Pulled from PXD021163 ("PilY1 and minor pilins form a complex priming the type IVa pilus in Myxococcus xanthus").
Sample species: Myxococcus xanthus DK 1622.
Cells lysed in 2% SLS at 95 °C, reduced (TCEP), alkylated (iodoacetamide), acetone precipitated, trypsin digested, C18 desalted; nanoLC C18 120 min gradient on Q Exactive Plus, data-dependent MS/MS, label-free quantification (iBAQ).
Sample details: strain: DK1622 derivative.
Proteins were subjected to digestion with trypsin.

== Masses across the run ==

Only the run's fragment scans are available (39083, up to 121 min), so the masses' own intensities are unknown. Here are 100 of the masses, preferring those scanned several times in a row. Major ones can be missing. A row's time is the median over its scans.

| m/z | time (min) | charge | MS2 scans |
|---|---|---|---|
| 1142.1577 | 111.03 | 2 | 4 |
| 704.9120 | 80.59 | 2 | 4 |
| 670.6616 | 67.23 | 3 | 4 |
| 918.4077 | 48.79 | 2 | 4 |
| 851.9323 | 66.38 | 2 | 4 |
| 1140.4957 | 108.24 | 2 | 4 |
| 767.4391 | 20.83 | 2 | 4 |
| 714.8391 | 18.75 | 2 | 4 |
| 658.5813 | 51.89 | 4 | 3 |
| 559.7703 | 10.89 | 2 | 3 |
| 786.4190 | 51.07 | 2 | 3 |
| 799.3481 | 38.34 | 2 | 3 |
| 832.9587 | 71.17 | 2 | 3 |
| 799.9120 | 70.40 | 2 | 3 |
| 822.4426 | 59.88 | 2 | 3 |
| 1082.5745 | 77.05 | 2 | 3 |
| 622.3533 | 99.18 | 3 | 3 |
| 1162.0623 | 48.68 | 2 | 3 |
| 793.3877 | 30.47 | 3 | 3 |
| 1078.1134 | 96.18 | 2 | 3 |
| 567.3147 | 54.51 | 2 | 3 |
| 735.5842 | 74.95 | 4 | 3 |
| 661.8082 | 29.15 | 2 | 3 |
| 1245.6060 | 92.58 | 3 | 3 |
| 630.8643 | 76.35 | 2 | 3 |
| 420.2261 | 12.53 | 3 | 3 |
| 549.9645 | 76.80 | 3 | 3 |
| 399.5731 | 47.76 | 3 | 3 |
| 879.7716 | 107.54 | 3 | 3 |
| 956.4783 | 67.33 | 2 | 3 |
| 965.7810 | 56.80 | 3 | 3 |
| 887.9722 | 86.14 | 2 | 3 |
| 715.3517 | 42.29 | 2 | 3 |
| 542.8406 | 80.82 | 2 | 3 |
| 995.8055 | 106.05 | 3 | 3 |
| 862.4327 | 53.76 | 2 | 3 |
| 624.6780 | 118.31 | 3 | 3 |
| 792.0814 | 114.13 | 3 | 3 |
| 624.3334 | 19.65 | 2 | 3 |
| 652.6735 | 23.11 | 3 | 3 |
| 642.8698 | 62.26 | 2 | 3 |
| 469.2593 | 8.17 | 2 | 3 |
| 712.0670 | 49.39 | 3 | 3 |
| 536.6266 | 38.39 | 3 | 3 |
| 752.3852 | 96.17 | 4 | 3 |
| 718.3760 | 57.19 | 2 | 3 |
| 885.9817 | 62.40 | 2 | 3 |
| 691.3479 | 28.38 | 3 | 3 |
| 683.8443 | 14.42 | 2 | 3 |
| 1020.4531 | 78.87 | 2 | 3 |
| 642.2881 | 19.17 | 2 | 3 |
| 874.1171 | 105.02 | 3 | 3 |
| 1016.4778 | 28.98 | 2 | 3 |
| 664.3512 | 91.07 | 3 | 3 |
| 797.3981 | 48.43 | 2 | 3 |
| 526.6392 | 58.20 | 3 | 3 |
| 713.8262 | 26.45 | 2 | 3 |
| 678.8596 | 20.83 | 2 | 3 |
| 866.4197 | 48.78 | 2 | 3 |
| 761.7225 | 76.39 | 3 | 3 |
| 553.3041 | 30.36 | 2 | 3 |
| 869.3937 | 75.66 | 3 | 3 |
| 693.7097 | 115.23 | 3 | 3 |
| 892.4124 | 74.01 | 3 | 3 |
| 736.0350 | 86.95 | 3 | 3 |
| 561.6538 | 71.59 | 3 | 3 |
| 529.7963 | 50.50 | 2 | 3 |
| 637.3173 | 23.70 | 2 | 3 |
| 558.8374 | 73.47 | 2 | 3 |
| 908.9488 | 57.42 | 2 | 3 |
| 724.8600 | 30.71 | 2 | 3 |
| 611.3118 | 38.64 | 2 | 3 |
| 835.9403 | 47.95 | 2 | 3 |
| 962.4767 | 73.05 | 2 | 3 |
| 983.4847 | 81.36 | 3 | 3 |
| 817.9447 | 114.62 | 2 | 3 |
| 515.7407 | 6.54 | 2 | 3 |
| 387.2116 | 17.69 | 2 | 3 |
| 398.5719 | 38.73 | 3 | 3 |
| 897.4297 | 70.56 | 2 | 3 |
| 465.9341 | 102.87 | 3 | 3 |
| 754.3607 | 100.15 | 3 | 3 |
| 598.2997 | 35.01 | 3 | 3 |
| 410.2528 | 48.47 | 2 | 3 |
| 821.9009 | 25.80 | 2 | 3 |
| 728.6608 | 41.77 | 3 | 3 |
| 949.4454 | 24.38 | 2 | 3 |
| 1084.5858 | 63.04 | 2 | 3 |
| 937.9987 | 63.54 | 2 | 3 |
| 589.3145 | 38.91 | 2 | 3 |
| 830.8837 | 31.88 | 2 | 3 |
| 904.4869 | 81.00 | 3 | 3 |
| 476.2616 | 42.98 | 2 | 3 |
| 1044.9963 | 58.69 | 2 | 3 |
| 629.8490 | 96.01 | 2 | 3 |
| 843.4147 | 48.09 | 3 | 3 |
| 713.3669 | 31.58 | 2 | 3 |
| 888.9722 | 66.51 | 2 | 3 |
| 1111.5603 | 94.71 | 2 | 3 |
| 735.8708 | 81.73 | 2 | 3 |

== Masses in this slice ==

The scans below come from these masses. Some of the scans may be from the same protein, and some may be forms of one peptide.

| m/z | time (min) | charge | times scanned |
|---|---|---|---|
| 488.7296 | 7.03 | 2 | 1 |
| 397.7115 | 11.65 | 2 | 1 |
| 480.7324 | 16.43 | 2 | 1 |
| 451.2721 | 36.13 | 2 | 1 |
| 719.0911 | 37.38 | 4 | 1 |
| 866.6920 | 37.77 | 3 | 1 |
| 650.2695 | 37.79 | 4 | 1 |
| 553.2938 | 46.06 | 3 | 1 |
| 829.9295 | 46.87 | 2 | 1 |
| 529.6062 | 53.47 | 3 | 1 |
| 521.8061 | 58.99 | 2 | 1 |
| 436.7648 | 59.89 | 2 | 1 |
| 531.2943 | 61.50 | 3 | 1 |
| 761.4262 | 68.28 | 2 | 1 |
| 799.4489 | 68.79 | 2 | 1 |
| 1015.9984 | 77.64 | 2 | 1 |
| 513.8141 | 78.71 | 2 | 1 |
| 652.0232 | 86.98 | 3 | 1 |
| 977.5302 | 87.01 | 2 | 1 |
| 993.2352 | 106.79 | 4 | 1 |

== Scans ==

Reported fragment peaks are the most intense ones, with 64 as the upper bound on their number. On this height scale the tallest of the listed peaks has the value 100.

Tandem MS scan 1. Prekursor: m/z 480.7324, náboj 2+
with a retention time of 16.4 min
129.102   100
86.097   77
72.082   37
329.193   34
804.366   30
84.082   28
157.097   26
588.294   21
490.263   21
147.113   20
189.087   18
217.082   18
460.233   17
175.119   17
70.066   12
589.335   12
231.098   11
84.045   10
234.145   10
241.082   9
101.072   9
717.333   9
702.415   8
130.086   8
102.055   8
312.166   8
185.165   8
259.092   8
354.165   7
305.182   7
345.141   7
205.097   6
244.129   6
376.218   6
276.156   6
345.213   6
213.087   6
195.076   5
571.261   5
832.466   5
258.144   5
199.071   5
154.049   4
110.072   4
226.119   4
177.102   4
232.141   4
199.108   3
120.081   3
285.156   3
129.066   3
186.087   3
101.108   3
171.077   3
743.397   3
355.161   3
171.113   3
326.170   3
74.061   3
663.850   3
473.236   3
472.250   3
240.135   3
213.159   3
Fragment ions: 175.119 = y1 +R, 232.141 = y2 +G, 329.193 = y3 +P, 460.233 = y4 +M, 588.294 = y5 +Q, 717.333 = y6 +E, 804.366 = y7 +S, 157.097 = b2 +GV, 244.129 = b3 +S, 312.166 = y3-NH3, 571.261 = y5-NH3, 226.119 = b3-H2O, 355.161 = b4-H2O, 129.102 = a2, 189.087 = int. SE-CO, 199.071 = int. SE-H2O, 217.082 = int. SE, 345.141 = int. SEQ, 70.066 = imm(P), 72.082 = imm(V), 84.045 = imm(E-H2O), 101.072 = imm(Q), 102.055 = imm(E)
Hits:
1. GVSEQMPGR [0.99]

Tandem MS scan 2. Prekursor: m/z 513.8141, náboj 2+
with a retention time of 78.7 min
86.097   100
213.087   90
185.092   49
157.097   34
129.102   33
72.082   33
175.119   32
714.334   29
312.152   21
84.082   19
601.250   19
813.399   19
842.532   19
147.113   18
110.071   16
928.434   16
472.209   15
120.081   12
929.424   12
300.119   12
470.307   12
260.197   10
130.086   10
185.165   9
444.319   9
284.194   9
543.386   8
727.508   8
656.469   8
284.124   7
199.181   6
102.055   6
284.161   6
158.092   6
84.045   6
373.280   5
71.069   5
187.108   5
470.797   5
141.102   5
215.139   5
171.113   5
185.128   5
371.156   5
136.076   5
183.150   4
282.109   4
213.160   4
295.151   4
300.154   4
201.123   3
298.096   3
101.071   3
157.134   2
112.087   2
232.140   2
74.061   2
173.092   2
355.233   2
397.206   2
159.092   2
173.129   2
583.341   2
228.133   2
Fragment ions: 147.113 = y1 +K, 260.197 = y2 +L, 373.280 = y3 +L, 444.319 = y4 +A, 543.386 = y5 +V, 656.469 = y6 +L, 727.508 = y7 +A, 842.532 = y8 +D, 185.092 = b2 +SP, 300.119 = b3 +D, 371.156 = b4 +A, 129.102 = y1-H2O, 130.086 = y1-NH3, 282.109 = b3-H2O, 157.097 = a2, 157.134 = int. AL-CO, 171.113 = int. VA, 185.128 = int. AL, 185.165 = int. LV-CO, 213.087 = int. PD, 213.160 = int. LV, 284.124 = int. PDA, 284.194 = int. ALV, 300.154 = int. DAL, 355.233 = int. ALVA, 397.206 = int. PDAL, 72.082 = imm(V), 84.082 = imm(K-NH3), 86.097 = imm(L/I)
Hits:
1. SPDALVALLK [0.99]

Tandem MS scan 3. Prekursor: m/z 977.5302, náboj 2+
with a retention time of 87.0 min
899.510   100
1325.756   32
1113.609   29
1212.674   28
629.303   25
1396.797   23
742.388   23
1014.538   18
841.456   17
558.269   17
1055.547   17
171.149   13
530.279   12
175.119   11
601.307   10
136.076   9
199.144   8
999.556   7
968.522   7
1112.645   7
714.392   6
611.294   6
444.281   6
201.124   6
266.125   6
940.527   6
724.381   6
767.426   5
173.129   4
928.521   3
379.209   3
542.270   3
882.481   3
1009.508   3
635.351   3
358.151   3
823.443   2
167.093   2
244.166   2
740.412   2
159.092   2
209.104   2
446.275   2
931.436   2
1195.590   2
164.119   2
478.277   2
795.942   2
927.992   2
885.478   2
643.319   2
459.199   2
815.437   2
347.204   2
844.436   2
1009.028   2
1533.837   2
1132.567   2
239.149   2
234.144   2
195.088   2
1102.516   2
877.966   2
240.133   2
Fragment ions: 175.119 = y1 +R, 347.204 = y3 +TA, 446.275 = y4 +V, 899.510 = y8, 1014.538 = y9 +D, 1113.609 = y10 +V, 1212.674 = y11 +V, 1325.756 = y12 +L, 1396.797 = y13 +A, 767.426 = y14(2+) +H, 795.942 = y15(2+) +G, 927.992 = y17(2+) +TY, 201.124 = b2 +VT, 558.269 = b5 +YGH, 629.303 = b6 +A, 742.388 = b7 +L, 841.456 = b8 +V, 940.527 = b9 +V, 1055.547 = b10 +D, 882.481 = y8-NH3, 611.294 = b6-H2O, 724.381 = b7-H2O, 823.443 = b8-H2O, 173.129 = a2, 601.307 = a6, 714.392 = a7, 968.522 = precursor-H2O(2+), 167.093 = int. GH-CO, 171.149 = int. VV-CO, 195.088 = int. GH, 199.144 = int. VV, 209.104 = int. HA, 266.125 = int. GHA, 358.151 = int. YGH, 379.209 = int. GHAL, 459.199 = int. TYGH, 136.076 = imm(Y), 159.092 = imm(W)
Hits:
1. VTYGHALVVDPWGLVTAR [0.99]
Probably mixed in: DLADQSNVLALNAAIEAAR (2+, m/z 978.02): 815.437 = y8, 928.521 = y9, 999.556 = y10, 1112.645 = y11

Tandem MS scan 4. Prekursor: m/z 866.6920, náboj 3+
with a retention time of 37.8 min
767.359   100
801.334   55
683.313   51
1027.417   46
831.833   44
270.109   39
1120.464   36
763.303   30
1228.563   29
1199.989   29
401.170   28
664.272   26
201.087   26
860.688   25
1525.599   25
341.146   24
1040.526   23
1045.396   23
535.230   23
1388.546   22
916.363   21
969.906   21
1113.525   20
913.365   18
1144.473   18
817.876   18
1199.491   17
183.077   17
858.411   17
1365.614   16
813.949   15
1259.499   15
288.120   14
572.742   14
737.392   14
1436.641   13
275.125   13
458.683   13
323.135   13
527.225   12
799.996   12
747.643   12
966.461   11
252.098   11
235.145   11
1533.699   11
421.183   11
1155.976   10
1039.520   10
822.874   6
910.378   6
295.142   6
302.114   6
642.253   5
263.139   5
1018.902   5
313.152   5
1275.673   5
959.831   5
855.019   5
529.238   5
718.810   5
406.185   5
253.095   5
Fragment ions: 406.185 = y3 +C(+57.02)AR, 535.230 = y4 +E, 664.272 = y5 +E, 801.334 = y6 +H, 401.170 = y6(2+), 916.363 = y7 +D, 458.683 = y7(2+), 1045.396 = y8 +E, 1144.473 = y9 +V, 572.742 = y9(2+), 1259.499 = y10 +D, 1388.546 = y11 +E, 1525.599 = y12 +H, 763.303 = y12(2+), 831.833 = y13(2+) +H, 913.365 = y14(2+) +Y, 969.906 = y15(2+) +L, 1027.417 = y16(2+) +D, 1120.464 = y17(2+) +W, 1155.976 = y18(2+) +A, 1199.491 = y19(2+) +S, 799.996 = y19(3+), 201.087 = b2 +EA, 288.120 = b3 +S, 1018.902 = y16-NH3(2+), 183.077 = b2-H2O, 270.109 = b3-H2O, 341.146 = b4-H2O, 527.225 = b5-H2O, 642.253 = b6-H2O, 860.688 = precursor-H2O(3+), 253.095 = int. DH, 275.125 = int. HH, 302.114 = int. WD, 529.238 = int. DLYH, 1199.989 = y19(2+) iso1
Hits:
1. EASAWDLYHHEDVEDHEEC(+57.02)AR [0.99]

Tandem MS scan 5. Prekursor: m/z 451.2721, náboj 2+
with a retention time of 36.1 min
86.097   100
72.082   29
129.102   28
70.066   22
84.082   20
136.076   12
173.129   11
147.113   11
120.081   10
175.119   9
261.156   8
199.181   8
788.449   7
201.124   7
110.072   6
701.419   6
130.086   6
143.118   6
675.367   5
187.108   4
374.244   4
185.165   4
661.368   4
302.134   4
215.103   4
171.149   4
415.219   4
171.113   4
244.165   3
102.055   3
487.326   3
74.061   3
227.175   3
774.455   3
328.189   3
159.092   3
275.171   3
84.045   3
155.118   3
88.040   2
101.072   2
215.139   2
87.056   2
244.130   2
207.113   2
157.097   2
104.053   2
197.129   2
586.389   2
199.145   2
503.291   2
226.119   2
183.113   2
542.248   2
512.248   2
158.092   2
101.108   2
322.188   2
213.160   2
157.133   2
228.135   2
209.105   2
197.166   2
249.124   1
Fragment ions: 147.113 = y1 +K, 261.156 = y2 +N, 374.244 = y3 +I, 487.326 = y4 +L, 244.165 = y4(2+), 586.389 = y5 +V, 701.419 = y6 +D, 788.449 = y7 +S, 201.124 = b2 +LS, 415.219 = b4 +DV, 129.102 = y1-H2O, 130.086 = y1-NH3, 244.130 = y2-NH3, 183.113 = b2-H2O, 173.129 = a2, 185.165 = int. VL-CO, 187.108 = int. DV-CO, 199.181 = int. LI-CO, 213.160 = int. VL, 215.103 = int. DV, 227.175 = int. LI, 228.135 = int. IN, 302.134 = int. SDV, 328.189 = int. DVL, 72.082 = imm(V), 84.082 = imm(K-NH3), 86.097 = imm(L/I), 87.056 = imm(N), 88.040 = imm(D), 101.108 = imm(K)
Hits:
1. LSDVLINK [0.99]

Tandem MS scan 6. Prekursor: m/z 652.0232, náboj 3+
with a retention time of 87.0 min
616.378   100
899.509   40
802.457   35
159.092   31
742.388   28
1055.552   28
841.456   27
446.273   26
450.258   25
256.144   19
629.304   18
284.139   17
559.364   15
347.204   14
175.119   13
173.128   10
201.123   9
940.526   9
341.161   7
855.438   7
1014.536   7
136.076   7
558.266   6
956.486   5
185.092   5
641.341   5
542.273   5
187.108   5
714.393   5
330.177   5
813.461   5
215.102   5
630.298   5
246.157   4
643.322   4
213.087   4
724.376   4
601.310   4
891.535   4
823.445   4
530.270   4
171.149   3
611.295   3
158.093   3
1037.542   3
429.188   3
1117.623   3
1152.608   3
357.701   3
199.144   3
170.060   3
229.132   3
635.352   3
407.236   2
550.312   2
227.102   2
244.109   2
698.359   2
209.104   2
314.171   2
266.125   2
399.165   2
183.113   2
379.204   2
Same neutral mass as scan 3, in a different charge state and at about the same time. Recurring here: scan 3's b8, b9, b10, y1, y3, y4, y8 and y9.
Fragment ions: 175.119 = y1 +R, 246.157 = y2 +A, 347.204 = y3 +T, 446.273 = y4 +V, 616.378 = y6 +GL, 802.457 = y7 +W, 899.509 = y8 +P, 450.258 = y8(2+), 1014.536 = y9 +D, 201.123 = b2 +VT, 558.266 = b5 +YGH, 629.304 = b6 +A, 742.388 = b7 +L, 841.456 = b8 +V, 940.526 = b9 +V, 1055.552 = b10 +D, 1152.608 = b11 +P, 698.359 = b13(2+) +WG, 158.093 = y1-NH3, 229.132 = y2-NH3, 330.177 = y3-NH3, 183.113 = b2-H2O, 611.295 = b6-H2O, 724.376 = b7-H2O, 823.445 = b8-H2O, 1037.542 = b10-H2O, 173.128 = a2, 530.270 = a5, 601.310 = a6, 714.393 = a7, 813.461 = a8, 171.149 = int. VV-CO, 185.092 = int. DP-CO, 187.108 = int. VD-CO, 199.144 = int. VV, 209.104 = int. HA, 213.087 = int. DP, 215.102 = int. VD, 244.109 = int. WG, 256.144 = int. PW-CO, 266.125 = int. GHA, 284.139 = int. PW, 314.171 = int. VVD, 341.161 = int. PWG, 399.165 = int. DPW, 429.188 = int. YGHA, 136.076 = imm(Y), 159.092 = imm(W)
Hits:
1. VTYGHALVVDPWGLVTAR [0.99]

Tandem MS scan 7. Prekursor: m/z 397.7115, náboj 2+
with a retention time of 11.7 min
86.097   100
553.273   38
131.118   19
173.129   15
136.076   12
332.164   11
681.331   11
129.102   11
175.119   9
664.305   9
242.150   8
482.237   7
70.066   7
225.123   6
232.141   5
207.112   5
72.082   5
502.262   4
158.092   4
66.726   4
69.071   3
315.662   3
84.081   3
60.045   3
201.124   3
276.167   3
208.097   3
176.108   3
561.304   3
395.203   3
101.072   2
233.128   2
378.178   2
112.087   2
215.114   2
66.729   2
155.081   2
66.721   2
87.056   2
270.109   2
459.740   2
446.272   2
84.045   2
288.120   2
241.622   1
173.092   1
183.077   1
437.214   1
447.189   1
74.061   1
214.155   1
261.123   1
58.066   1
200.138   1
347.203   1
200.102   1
Fragment ions: 175.119 = y1 +R, 232.141 = y2 +G, 395.203 = y3 +Y, 482.237 = y4 +S, 241.622 = y4(2+), 553.273 = y5 +A, 681.331 = y6 +Q, 242.150 = b2 +IQ, 158.092 = y1-NH3, 215.114 = y2-NH3, 378.178 = y3-NH3, 664.305 = y6-NH3, 332.164 = y6-H2O(2+), 225.123 = b2-NH3, 214.155 = a2, 200.102 = int. QA, 60.045 = imm(S), 84.045 = imm(Q-NH3), 86.097 = imm(L/I), 101.072 = imm(Q), 112.087 = imm(R-NH3), 136.076 = imm(Y)
Hits:
1. IQASYGR [0.99]

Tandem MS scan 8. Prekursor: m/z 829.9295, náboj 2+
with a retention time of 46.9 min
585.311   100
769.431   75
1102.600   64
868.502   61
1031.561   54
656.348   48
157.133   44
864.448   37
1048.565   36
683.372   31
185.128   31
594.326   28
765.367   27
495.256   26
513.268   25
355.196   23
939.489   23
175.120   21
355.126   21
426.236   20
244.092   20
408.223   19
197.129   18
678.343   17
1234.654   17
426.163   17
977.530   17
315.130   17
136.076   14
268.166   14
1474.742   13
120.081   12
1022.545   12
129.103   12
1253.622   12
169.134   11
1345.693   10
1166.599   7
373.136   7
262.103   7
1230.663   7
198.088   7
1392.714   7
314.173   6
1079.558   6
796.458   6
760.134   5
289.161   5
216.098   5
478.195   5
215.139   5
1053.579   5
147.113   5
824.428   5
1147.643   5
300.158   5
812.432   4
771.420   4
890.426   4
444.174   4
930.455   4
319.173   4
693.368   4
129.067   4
Fragment ions: 175.120 = y1 +R, 289.161 = y3 +GG, 585.311 = y6 +PAQ, 656.348 = y7 +A, 769.431 = y8 +L, 868.502 = y9 +V, 1031.561 = y10 +Y, 1102.600 = y11 +A, 1230.663 = y12 +Q, 1345.693 = y13 +N(+0.98), 1474.742 = y14 +E, 185.128 = b2 +AI, 314.173 = b3 +E, 890.426 = b8, 426.236 = y9-NH3(2+), 157.133 = a2, 216.098 = int. N(+0.98)Q-CO, 244.092 = int. N(+0.98)Q, 315.130 = int. N(+0.98)QA, 355.126 = int. EN(+0.98)Q-H2O, 373.136 = int. EN(+0.98)Q, 444.174 = int. EN(+0.98)QA, 478.195 = int. N(+0.98)QAY, 136.076 = imm(Y)
Hits:
1. AIEN(+0.98)QAYVLAPAQGGR [0.99]

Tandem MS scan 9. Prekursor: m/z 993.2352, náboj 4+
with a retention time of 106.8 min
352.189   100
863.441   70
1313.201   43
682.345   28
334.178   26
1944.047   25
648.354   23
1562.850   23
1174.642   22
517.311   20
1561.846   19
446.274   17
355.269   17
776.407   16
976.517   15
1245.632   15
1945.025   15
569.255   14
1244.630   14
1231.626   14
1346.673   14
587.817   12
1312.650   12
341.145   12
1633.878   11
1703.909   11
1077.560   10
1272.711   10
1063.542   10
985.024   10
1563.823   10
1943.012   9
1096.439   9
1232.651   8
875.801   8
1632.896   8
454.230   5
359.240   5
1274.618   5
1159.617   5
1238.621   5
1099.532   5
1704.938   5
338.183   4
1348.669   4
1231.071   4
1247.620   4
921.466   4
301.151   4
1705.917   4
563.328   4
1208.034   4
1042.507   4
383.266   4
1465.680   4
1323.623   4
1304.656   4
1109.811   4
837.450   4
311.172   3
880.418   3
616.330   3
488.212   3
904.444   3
Fragment ions: 359.240 = y3 +LAR, 446.274 = y4 +S, 517.311 = y5 +A, 648.354 = y6 +M, 776.407 = y7 +Q, 863.441 = y8 +S, 976.517 = y9 +L, 1077.560 = y10 +T, 1174.642 = y11 +P, 587.817 = y11(2+), 1231.626 = y12 +G, 616.330 = y12(2+), 1346.673 = y13 +D, 880.418 = y25(3+), 1348.669 = y26(2+) +G, 383.266 = b4, 1274.618 = b11, 1312.650 = b24(2+), 355.269 = a4, 341.145 = int. PEN, 454.230 = int. LPEN, 488.212 = int. PENF
Hits:
1. LVGLPENFSWMGPEPERQDAAEGLDGPTLSQMASLAR [0.90]

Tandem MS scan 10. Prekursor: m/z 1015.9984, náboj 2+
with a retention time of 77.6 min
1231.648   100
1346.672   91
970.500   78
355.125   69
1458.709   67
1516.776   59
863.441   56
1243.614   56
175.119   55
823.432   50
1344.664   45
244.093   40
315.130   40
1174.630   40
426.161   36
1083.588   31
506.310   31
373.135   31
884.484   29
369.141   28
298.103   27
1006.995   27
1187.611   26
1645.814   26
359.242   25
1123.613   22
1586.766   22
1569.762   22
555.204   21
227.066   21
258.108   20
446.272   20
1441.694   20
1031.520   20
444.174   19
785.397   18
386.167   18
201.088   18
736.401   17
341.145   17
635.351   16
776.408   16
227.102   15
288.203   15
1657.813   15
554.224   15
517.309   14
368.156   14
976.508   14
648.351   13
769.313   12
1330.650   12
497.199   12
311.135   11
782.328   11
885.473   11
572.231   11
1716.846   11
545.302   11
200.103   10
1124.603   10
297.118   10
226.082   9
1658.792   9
Compared with scan 9, this peptide measures about 1938.93 Da lighter. Recurring here: scan 9's y4, y5, y6, y7, y8, y11, y12 and y13.
Fragment ions: 175.119 = y1 +R, 359.242 = y3 +LA, 446.272 = y4 +S, 517.309 = y5 +A, 648.351 = y6 +M, 776.408 = y7 +Q, 863.441 = y8 +S, 1174.630 = y11 +PTL, 1231.648 = y12 +G, 1346.672 = y13 +D, 1516.776 = y15 +GL, 1645.814 = y16 +E, 1716.846 = y17 +A, 244.093 = b2 +QD, 315.130 = b3 +A, 386.167 = b4 +A, 572.231 = b6 +EG, 226.082 = b2-H2O, 227.066 = b2-NH3, 297.118 = b3-H2O, 298.103 = b3-NH3, 368.156 = b4-H2O, 369.141 = b4-NH3, 497.199 = b5-H2O, 554.224 = b6-H2O, 555.204 = b6-NH3, 782.328 = b8-H2O, 1006.995 = precursor-H2O(2+), 201.088 = int. AE, 258.108 = int. DAA
Hits:
1. QDAAEGLDGPTLSQMASLAR [0.99]
Probably mixed in: EDQAQNTC(+57.02)IFSTEFALR (2+, m/z 1015.47): 288.203 = y2, 373.135 = b3, 444.174 = b4, 506.310 = y4, 635.351 = y5, 736.401 = y6, 823.432 = y7, 970.500 = y8, 1083.588 = y9, 1243.614 = y10, 1344.664 = y11, 1458.709 = y12, 1586.766 = y13

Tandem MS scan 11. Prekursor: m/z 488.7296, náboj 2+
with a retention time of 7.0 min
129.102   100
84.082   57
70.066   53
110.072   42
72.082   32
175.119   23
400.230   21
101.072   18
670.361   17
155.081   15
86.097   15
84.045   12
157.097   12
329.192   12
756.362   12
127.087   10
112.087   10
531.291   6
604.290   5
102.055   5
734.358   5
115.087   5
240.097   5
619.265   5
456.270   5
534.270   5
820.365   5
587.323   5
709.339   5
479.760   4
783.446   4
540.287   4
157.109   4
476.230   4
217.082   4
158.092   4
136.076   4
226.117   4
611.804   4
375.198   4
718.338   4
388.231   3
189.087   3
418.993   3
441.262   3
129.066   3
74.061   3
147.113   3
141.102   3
Compared with scan 1, this peptide measures about 15.99 Da heavier. The peaks in common include scan 1's b2, y1 and y3. Moved by the same mass: scan 1's y4 to 476.230, y5 to 604.290, y7 to 820.365.
Fragment ions: 175.119 = y1 +R, 329.192 = y3 +PG, 476.230 = y4 +M(+15.99), 604.290 = y5 +Q, 820.365 = y7 +SE, 157.097 = b2 +GV, 157.109 = y1-H2O, 158.092 = y1-NH3, 540.287 = y5-CH4SO, 756.362 = y7-CH4SO, 226.117 = b3-H2O, 129.102 = a2, 127.087 = int. PG-CO, 155.081 = int. PG, 189.087 = int. SE-CO, 217.082 = int. SE, 70.066 = imm(P), 72.082 = imm(V), 84.045 = imm(E-H2O), 101.072 = imm(Q), 102.055 = imm(E), 112.087 = imm(R-NH3)
Hits:
1. GVSEQM(+15.99)PGR [0.99]

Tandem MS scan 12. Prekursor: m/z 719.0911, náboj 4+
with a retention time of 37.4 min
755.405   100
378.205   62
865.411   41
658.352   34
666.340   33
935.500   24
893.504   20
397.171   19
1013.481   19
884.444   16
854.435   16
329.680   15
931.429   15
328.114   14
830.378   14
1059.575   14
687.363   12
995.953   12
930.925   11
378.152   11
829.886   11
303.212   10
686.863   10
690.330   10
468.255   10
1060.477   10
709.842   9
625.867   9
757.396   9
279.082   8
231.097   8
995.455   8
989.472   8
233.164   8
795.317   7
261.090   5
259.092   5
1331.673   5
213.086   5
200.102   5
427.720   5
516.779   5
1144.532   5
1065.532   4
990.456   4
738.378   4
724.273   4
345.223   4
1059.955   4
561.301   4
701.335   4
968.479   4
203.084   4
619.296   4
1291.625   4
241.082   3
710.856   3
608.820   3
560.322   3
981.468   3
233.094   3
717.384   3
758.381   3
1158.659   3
Fragment ions: 345.223 = y3 +VAR, 561.301 = y5 +SE, 658.352 = y6 +P, 329.680 = y6(2+), 755.405 = y7 +P, 378.205 = y7(2+), 884.444 = y8 +E, 1013.481 = y9 +E, 1144.532 = y10 +M, 935.500 = b8, 468.255 = b8(2+), 516.779 = b9(2+) +P, 608.820 = b11(2+) +PS, 1331.673 = b12 +D, 666.340 = b12(2+), 829.886 = b15(2+) +PDD, 865.411 = b16(2+) +A, 930.925 = b17(2+) +M, 995.455 = b18(2+) +E, 1059.955 = b19(2+) +E, 738.378 = y7-NH3, 203.084 = int. AM, 213.086 = int. DP, 231.097 = int. EE-CO, 233.094 = int. ME-CO, 241.082 = int. EE-H2O, 259.092 = int. EE, 261.090 = int. ME, 328.114 = int. DPD, 397.171 = int. PPSD, 931.429 = b17(2+) iso1, 995.953 = b18(2+) iso1
Hits:
1. KHREELAAPPSDPDDAMEEPPSEVAR [0.90]

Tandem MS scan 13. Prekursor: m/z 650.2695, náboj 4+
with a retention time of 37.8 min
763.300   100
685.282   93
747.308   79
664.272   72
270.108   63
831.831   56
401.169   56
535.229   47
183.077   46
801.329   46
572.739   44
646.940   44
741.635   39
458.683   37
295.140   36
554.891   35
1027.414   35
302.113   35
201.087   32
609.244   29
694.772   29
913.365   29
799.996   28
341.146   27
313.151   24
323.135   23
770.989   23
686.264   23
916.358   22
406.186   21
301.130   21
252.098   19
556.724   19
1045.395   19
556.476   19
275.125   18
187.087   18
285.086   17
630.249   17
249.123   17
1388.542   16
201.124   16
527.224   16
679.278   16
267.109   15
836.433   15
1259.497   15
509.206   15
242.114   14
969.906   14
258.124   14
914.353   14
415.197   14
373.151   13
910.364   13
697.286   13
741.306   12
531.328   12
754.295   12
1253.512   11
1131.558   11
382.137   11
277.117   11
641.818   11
Same neutral mass as scan 4, in a different charge state and at about the same time. Shared peaks include scan 4's y10, y11, y12(2+), y13(2+), y14(2+), y15(2+), y16(2+) and y19(3+).
Fragment ions: 406.186 = y3 +C(+57.02)AR, 535.229 = y4 +E, 664.272 = y5 +E, 801.329 = y6 +H, 401.169 = y6(2+), 916.358 = y7 +D, 458.683 = y7(2+), 1045.395 = y8 +E, 572.739 = y9(2+) +V, 1259.497 = y10 +D, 630.249 = y10(2+), 1388.542 = y11 +E, 694.772 = y11(2+), 763.300 = y12(2+) +H, 509.206 = y12(3+), 831.831 = y13(2+) +H, 554.891 = y13(3+), 913.365 = y14(2+) +Y, 609.244 = y14(3+), 969.906 = y15(2+) +L, 646.940 = y15(3+), 1027.414 = y16(2+) +D, 685.282 = y16(3+), 747.308 = y17(3+) +W, 770.989 = y18(3+) +A, 799.996 = y19(3+) +S, 201.087 = b2 +EA, 686.264 = y11-NH3(2+), 754.295 = y12-H2O(2+), 183.077 = b2-H2O, 270.108 = b3-H2O, 341.146 = b4-H2O, 527.224 = b5-H2O, 258.124 = int. AW, 267.109 = int. HE, 275.125 = int. HH, 301.130 = int. YH, 302.113 = int. WD, 373.151 = int. AWD, 382.137 = int. HED, 415.197 = int. WDL
Hits:
1. EASAWDLYHHEDVEDHEEC(+57.02)AR [0.99]

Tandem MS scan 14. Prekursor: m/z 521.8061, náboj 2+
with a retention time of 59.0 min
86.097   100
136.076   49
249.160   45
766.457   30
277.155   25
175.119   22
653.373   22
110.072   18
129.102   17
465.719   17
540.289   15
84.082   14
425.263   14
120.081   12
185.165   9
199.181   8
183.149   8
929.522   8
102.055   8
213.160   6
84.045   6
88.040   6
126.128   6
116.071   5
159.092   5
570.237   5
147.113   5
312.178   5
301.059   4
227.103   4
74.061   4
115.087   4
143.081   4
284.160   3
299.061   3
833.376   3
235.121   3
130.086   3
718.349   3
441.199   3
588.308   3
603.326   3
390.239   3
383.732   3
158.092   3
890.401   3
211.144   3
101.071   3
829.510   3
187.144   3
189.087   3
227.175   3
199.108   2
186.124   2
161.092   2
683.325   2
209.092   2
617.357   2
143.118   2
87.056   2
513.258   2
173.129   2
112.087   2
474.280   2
Fragment ions: 175.119 = y1 +R, 312.178 = y2 +H, 425.263 = y3 +L, 540.289 = y4 +D, 653.373 = y5 +L, 766.457 = y6 +L, 383.732 = y6(2+), 929.522 = y7 +Y, 277.155 = b2 +LY, 390.239 = b3 +L, 158.092 = y1-NH3, 249.160 = a2, 199.181 = int. LL-CO, 227.175 = int. LL, 86.097 = imm(L/I), 88.040 = imm(D), 110.072 = imm(H), 112.087 = imm(R-NH3), 136.076 = imm(Y)
Hits:
1. LYLLDLHR [0.99]

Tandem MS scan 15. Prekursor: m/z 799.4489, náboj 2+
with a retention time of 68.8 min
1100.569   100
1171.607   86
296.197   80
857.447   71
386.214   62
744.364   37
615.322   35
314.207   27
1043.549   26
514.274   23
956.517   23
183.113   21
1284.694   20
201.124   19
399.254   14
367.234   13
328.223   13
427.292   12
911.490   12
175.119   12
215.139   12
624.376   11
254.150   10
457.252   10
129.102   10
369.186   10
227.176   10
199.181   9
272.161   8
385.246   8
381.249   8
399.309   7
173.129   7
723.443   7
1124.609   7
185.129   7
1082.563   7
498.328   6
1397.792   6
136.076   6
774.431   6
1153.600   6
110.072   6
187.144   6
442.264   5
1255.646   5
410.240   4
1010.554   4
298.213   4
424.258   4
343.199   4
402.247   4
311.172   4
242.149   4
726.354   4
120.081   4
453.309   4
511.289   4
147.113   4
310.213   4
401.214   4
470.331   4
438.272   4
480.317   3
Fragment ions: 175.119 = y1 +R, 386.214 = y4 +PGG, 457.252 = y5 +A, 514.274 = y6 +G, 615.322 = y7 +T, 744.364 = y8 +E, 857.447 = y9 +L, 956.517 = y10 +V, 1043.549 = y11 +S, 1100.569 = y12 +G, 1171.607 = y13 +A, 1284.694 = y14 +L, 201.124 = b2 +VT, 314.207 = b3 +L, 427.292 = b4 +L, 498.328 = b5 +A, 369.186 = y4-NH3, 726.354 = y8-H2O, 1082.563 = y12-H2O, 1153.600 = y13-H2O, 183.113 = b2-H2O, 296.197 = b3-H2O, 480.317 = b5-H2O, 624.376 = b7-H2O, 723.443 = b8-H2O, 173.129 = a2, 470.331 = a5, 185.129 = int. LA, 187.144 = int. TL-CO, 199.181 = int. LL-CO, 215.139 = int. TL, 227.176 = int. LL, 242.149 = int. LAG, 298.213 = int. LLA, 310.213 = int. TLL-H2O, 328.223 = int. TLL
Hits:
1. VTLLAGSVLETGAPGGR [0.99]
Probably mixed in: GTLAMNVHQMLGGIR (2+, m/z 799.42): 272.161 = b3, 343.199 = b4, 402.247 = y4, 774.431 = y7, 911.490 = y8, 1010.554 = y9, 1255.646 = y11

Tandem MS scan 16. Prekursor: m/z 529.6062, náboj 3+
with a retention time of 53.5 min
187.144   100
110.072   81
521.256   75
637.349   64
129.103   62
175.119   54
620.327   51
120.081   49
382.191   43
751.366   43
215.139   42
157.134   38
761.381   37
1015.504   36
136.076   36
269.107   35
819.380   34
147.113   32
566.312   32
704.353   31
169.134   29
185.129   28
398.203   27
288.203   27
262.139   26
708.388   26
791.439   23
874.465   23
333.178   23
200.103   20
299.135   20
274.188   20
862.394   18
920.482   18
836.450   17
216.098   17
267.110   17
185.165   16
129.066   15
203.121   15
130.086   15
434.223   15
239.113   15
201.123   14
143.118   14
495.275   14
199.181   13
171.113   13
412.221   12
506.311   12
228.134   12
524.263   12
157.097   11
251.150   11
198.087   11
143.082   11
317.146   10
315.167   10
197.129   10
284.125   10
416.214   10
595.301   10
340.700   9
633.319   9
Fragment ions: 147.113 = y1 +K, 262.139 = y2 +D, 333.178 = y3 +A, 434.223 = y4 +T, 521.256 = y5 +S, 620.327 = y6 +V, 751.366 = y7 +M, 269.107 = b2 +MH, 382.191 = b3 +L, 495.275 = b4 +I, 566.312 = b5 +A, 637.349 = b6 +A, 708.388 = b7 +A, 836.450 = b8 +Q, 129.103 = y1-H2O, 130.086 = y1-NH3, 315.167 = y3-H2O, 416.214 = y4-H2O, 862.394 = y8-NH3, 110.072 = imm(H)
Hits:
1. MHLIAAAQMVSTADK [0.99]

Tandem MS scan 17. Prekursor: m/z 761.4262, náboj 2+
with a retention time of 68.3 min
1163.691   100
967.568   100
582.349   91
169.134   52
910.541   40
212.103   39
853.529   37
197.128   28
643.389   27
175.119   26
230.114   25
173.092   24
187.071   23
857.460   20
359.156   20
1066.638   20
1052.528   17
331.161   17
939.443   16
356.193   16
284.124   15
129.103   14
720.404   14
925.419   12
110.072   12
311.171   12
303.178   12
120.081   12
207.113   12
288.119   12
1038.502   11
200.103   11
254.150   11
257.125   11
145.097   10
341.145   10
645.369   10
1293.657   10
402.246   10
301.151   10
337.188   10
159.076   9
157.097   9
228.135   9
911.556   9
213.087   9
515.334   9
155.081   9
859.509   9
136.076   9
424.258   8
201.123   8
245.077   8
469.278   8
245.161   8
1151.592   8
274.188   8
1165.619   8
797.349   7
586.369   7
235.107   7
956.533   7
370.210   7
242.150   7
Fragment ions: 175.119 = y1 +R, 303.178 = y2 +Q, 402.246 = y3 +V, 515.334 = y4 +L, 586.369 = y5 +A, 643.389 = y6 +G, 853.529 = y8 +PL, 910.541 = y9 +G, 967.568 = y10 +G, 1066.638 = y11 +V, 1163.691 = y12 +P, 582.349 = y12(2+), 173.092 = b2 +AT, 230.114 = b3 +G, 359.156 = b4 +E, 155.081 = b2-H2O, 212.103 = b3-H2O, 341.145 = b4-H2O, 145.097 = a2, 331.161 = a4, 129.103 = int. VG-CO, 157.097 = int. VG, 159.076 = int. TG, 169.134 = int. PV-CO, 187.071 = int. GE, 197.128 = int. PV, 228.135 = int. VQ, 242.150 = int. LGA, 254.150 = int. PVG, 284.124 = int. GEP, 288.119 = int. TGE, 311.171 = int. PVGG
Hits:
1. ATGEPVGGPLGALVQR [0.99]

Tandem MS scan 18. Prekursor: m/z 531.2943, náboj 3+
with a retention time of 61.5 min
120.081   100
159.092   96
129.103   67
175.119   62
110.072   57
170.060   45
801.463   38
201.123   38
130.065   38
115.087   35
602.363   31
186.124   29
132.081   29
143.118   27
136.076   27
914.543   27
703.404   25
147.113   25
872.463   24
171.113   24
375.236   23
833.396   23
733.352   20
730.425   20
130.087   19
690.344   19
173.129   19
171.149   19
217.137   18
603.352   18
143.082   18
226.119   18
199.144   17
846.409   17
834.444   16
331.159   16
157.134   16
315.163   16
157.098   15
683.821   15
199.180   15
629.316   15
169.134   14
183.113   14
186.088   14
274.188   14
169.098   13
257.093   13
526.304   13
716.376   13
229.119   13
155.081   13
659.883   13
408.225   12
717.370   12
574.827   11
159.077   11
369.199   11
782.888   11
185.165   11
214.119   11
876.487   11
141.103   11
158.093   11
Fragment ions: 175.119 = y1 +R, 375.236 = y3 +VT, 602.363 = y6 +GGL, 730.425 = y7 +Q, 801.463 = y8 +A, 914.543 = y9 +L, 526.304 = y10(2+) +H, 574.827 = y11(2+) +P, 659.883 = y13(2+) +LG, 703.404 = y14(2+) +S, 158.093 = y1-NH3, 110.072 = imm(H), 159.092 = imm(W)
Hits:
1. WSLGPHLAQGGLVTR [0.99]

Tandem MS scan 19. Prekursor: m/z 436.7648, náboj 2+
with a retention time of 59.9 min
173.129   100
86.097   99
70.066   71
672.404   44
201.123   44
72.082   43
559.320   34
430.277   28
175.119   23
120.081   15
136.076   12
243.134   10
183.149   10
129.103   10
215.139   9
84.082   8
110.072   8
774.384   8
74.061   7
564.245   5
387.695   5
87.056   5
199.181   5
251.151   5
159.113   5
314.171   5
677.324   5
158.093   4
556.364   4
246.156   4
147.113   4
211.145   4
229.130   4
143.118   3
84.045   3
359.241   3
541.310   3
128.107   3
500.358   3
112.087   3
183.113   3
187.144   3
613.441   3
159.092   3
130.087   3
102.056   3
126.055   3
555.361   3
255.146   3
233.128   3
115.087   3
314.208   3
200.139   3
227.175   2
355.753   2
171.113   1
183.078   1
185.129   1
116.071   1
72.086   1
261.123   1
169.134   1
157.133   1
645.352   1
Fragment ions: 175.119 = y1 +R, 246.156 = y2 +A, 359.241 = y3 +L, 430.277 = y4 +A, 559.320 = y5 +E, 672.404 = y6 +L, 201.123 = b2 +SL, 314.208 = b3 +L, 158.093 = y1-NH3, 229.130 = y2-NH3, 541.310 = y5-H2O, 183.113 = b2-H2O, 173.129 = a2, 157.133 = int. AL-CO, 185.129 = int. AL, 199.181 = int. LL-CO, 215.139 = int. LE-CO, 227.175 = int. LL, 243.134 = int. LE, 314.171 = int. LEA, 84.045 = imm(E-H2O), 86.097 = imm(L/I), 102.056 = imm(E), 112.087 = imm(R-NH3)
Hits:
1. SLLEALAR [0.99]

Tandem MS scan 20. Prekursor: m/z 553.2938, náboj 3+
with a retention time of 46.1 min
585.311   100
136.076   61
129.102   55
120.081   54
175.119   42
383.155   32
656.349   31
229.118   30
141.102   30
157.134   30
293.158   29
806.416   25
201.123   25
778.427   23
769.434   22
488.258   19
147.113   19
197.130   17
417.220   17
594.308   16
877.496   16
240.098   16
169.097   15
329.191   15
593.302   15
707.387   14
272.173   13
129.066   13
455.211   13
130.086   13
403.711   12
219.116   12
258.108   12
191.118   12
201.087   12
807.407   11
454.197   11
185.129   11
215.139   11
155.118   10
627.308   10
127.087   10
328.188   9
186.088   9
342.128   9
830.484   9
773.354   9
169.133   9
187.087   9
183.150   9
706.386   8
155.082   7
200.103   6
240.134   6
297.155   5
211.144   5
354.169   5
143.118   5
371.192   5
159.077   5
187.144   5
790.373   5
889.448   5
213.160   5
Relative to scan 8, this peptide measures about 0.98 Da lighter. Recurring here: that scan's b2, y1, y6, y7 and y8. Shifted by that mass: scan 8's b8 to 889.448.
Fragment ions: 175.119 = y1 +R, 417.220 = y4 +QGG, 488.258 = y5 +A, 585.311 = y6 +P, 293.158 = y6(2+), 656.349 = y7 +A, 769.434 = y8 +L, 185.129 = b2 +AI, 627.308 = b6, 790.373 = b7 +Y, 889.448 = b8 +V, 773.354 = b7-NH3, 157.134 = a2, 240.134 = int. APA, 297.155 = int. PAQ, 136.076 = imm(Y)
Hits:
1. AIENQAYVLAPAQGGR [0.99]

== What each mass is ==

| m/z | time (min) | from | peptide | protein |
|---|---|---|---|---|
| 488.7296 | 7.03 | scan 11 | GVSEQM(+15.99)PGR | RNA polymerase sigma-70 region 2 domain-containing protein (Q1DC61) |
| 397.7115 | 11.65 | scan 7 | IQASYGR | RNA polymerase sigma-70 region 2 domain-containing protein (Q1DC61) |
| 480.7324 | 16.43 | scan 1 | GVSEQMPGR | RNA polymerase sigma-70 region 2 domain-containing protein (Q1DC61) |
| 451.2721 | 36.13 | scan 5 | LSDVLINK | mutL |
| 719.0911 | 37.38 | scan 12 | KHREELAAPPSDPDDAMEEPPSEVAR | RNA polymerase sigma-70 region 2 domain-containing protein (Q1DC61) |
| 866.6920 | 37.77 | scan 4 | EASAWDLYHHEDVEDHEEC(+57.02)AR | RNA polymerase sigma-70 region 2 domain-containing protein (Q1DC61) |
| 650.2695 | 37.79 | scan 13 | EASAWDLYHHEDVEDHEEC(+57.02)AR | RNA polymerase sigma-70 region 2 domain-containing protein (Q1DC61) |
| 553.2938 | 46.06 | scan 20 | AIENQAYVLAPAQGGR | Hydrolase, carbon-nitrogen family (Q1DAN0) |
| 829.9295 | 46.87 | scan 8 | AIEN(+0.98)QAYVLAPAQGGR | Hydrolase, carbon-nitrogen family (Q1DAN0) |
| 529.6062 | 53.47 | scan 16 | MHLIAAAQMVSTADK | Hydrolase, carbon-nitrogen family (Q1DAN0) |
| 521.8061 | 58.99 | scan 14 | LYLLDLHR | RNA polymerase sigma-70 region 2 domain-containing protein (Q1DC61) |
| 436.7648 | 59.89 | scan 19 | SLLEALAR | mutL |
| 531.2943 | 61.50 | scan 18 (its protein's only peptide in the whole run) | WSLGPHLAQGGLVTR | Transcriptional activator, LysR family (Q1DAH1) (rests on one peptide) |
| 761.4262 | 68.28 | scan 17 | ATGEPVGGPLGALVQR | RNA polymerase sigma-70 region 2 domain-containing protein (Q1DC61) |
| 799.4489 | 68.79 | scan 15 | VTLLAGSVLETGAPGGR | Hydrolase, carbon-nitrogen family (Q1DAN0) |
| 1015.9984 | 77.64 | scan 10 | QDAAEGLDGPTLSQMASLAR | Hydrolase, carbon-nitrogen family (Q1DAN0) |
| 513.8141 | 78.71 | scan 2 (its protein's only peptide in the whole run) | SPDALVALLK | murB (rests on one peptide) |
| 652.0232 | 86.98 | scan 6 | VTYGHALVVDPWGLVTAR | Hydrolase, carbon-nitrogen family (Q1DAN0) |
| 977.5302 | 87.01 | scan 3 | VTYGHALVVDPWGLVTAR | Hydrolase, carbon-nitrogen family (Q1DAN0) |
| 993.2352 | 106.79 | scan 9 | LVGLPENFSWMGPEPERQDAAEGLDGPTLSQMASLAR | Hydrolase, carbon-nitrogen family (Q1DAN0) |

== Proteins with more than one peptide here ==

- Scans 1, 4, 7, 11, 12, 13, 14 and 17: 6 peptides of RNA polymerase sigma-70 region 2 domain-containing protein (MXAN_1510, Q1DC61). These scans cover residues 19-34, 46-52, 79-87, 109-134, 166-186 and 208-215 of its 222 residues.
- Scans 3, 6, 8, 9, 10, 15, 16 and 20: 6 peptides of Hydrolase, carbon-nitrogen family (MXAN_2064, Q1DAN0). These scans cover residues 1-15, 36-72, 76-92, 196-211 and 217-234 of its 267 residues.
- Scans 5 and 19: 2 peptides of DNA mismatch repair protein MutL (mutL, Q1D568). These scans cover residues 7-14 and 537-544 of its 619 residues.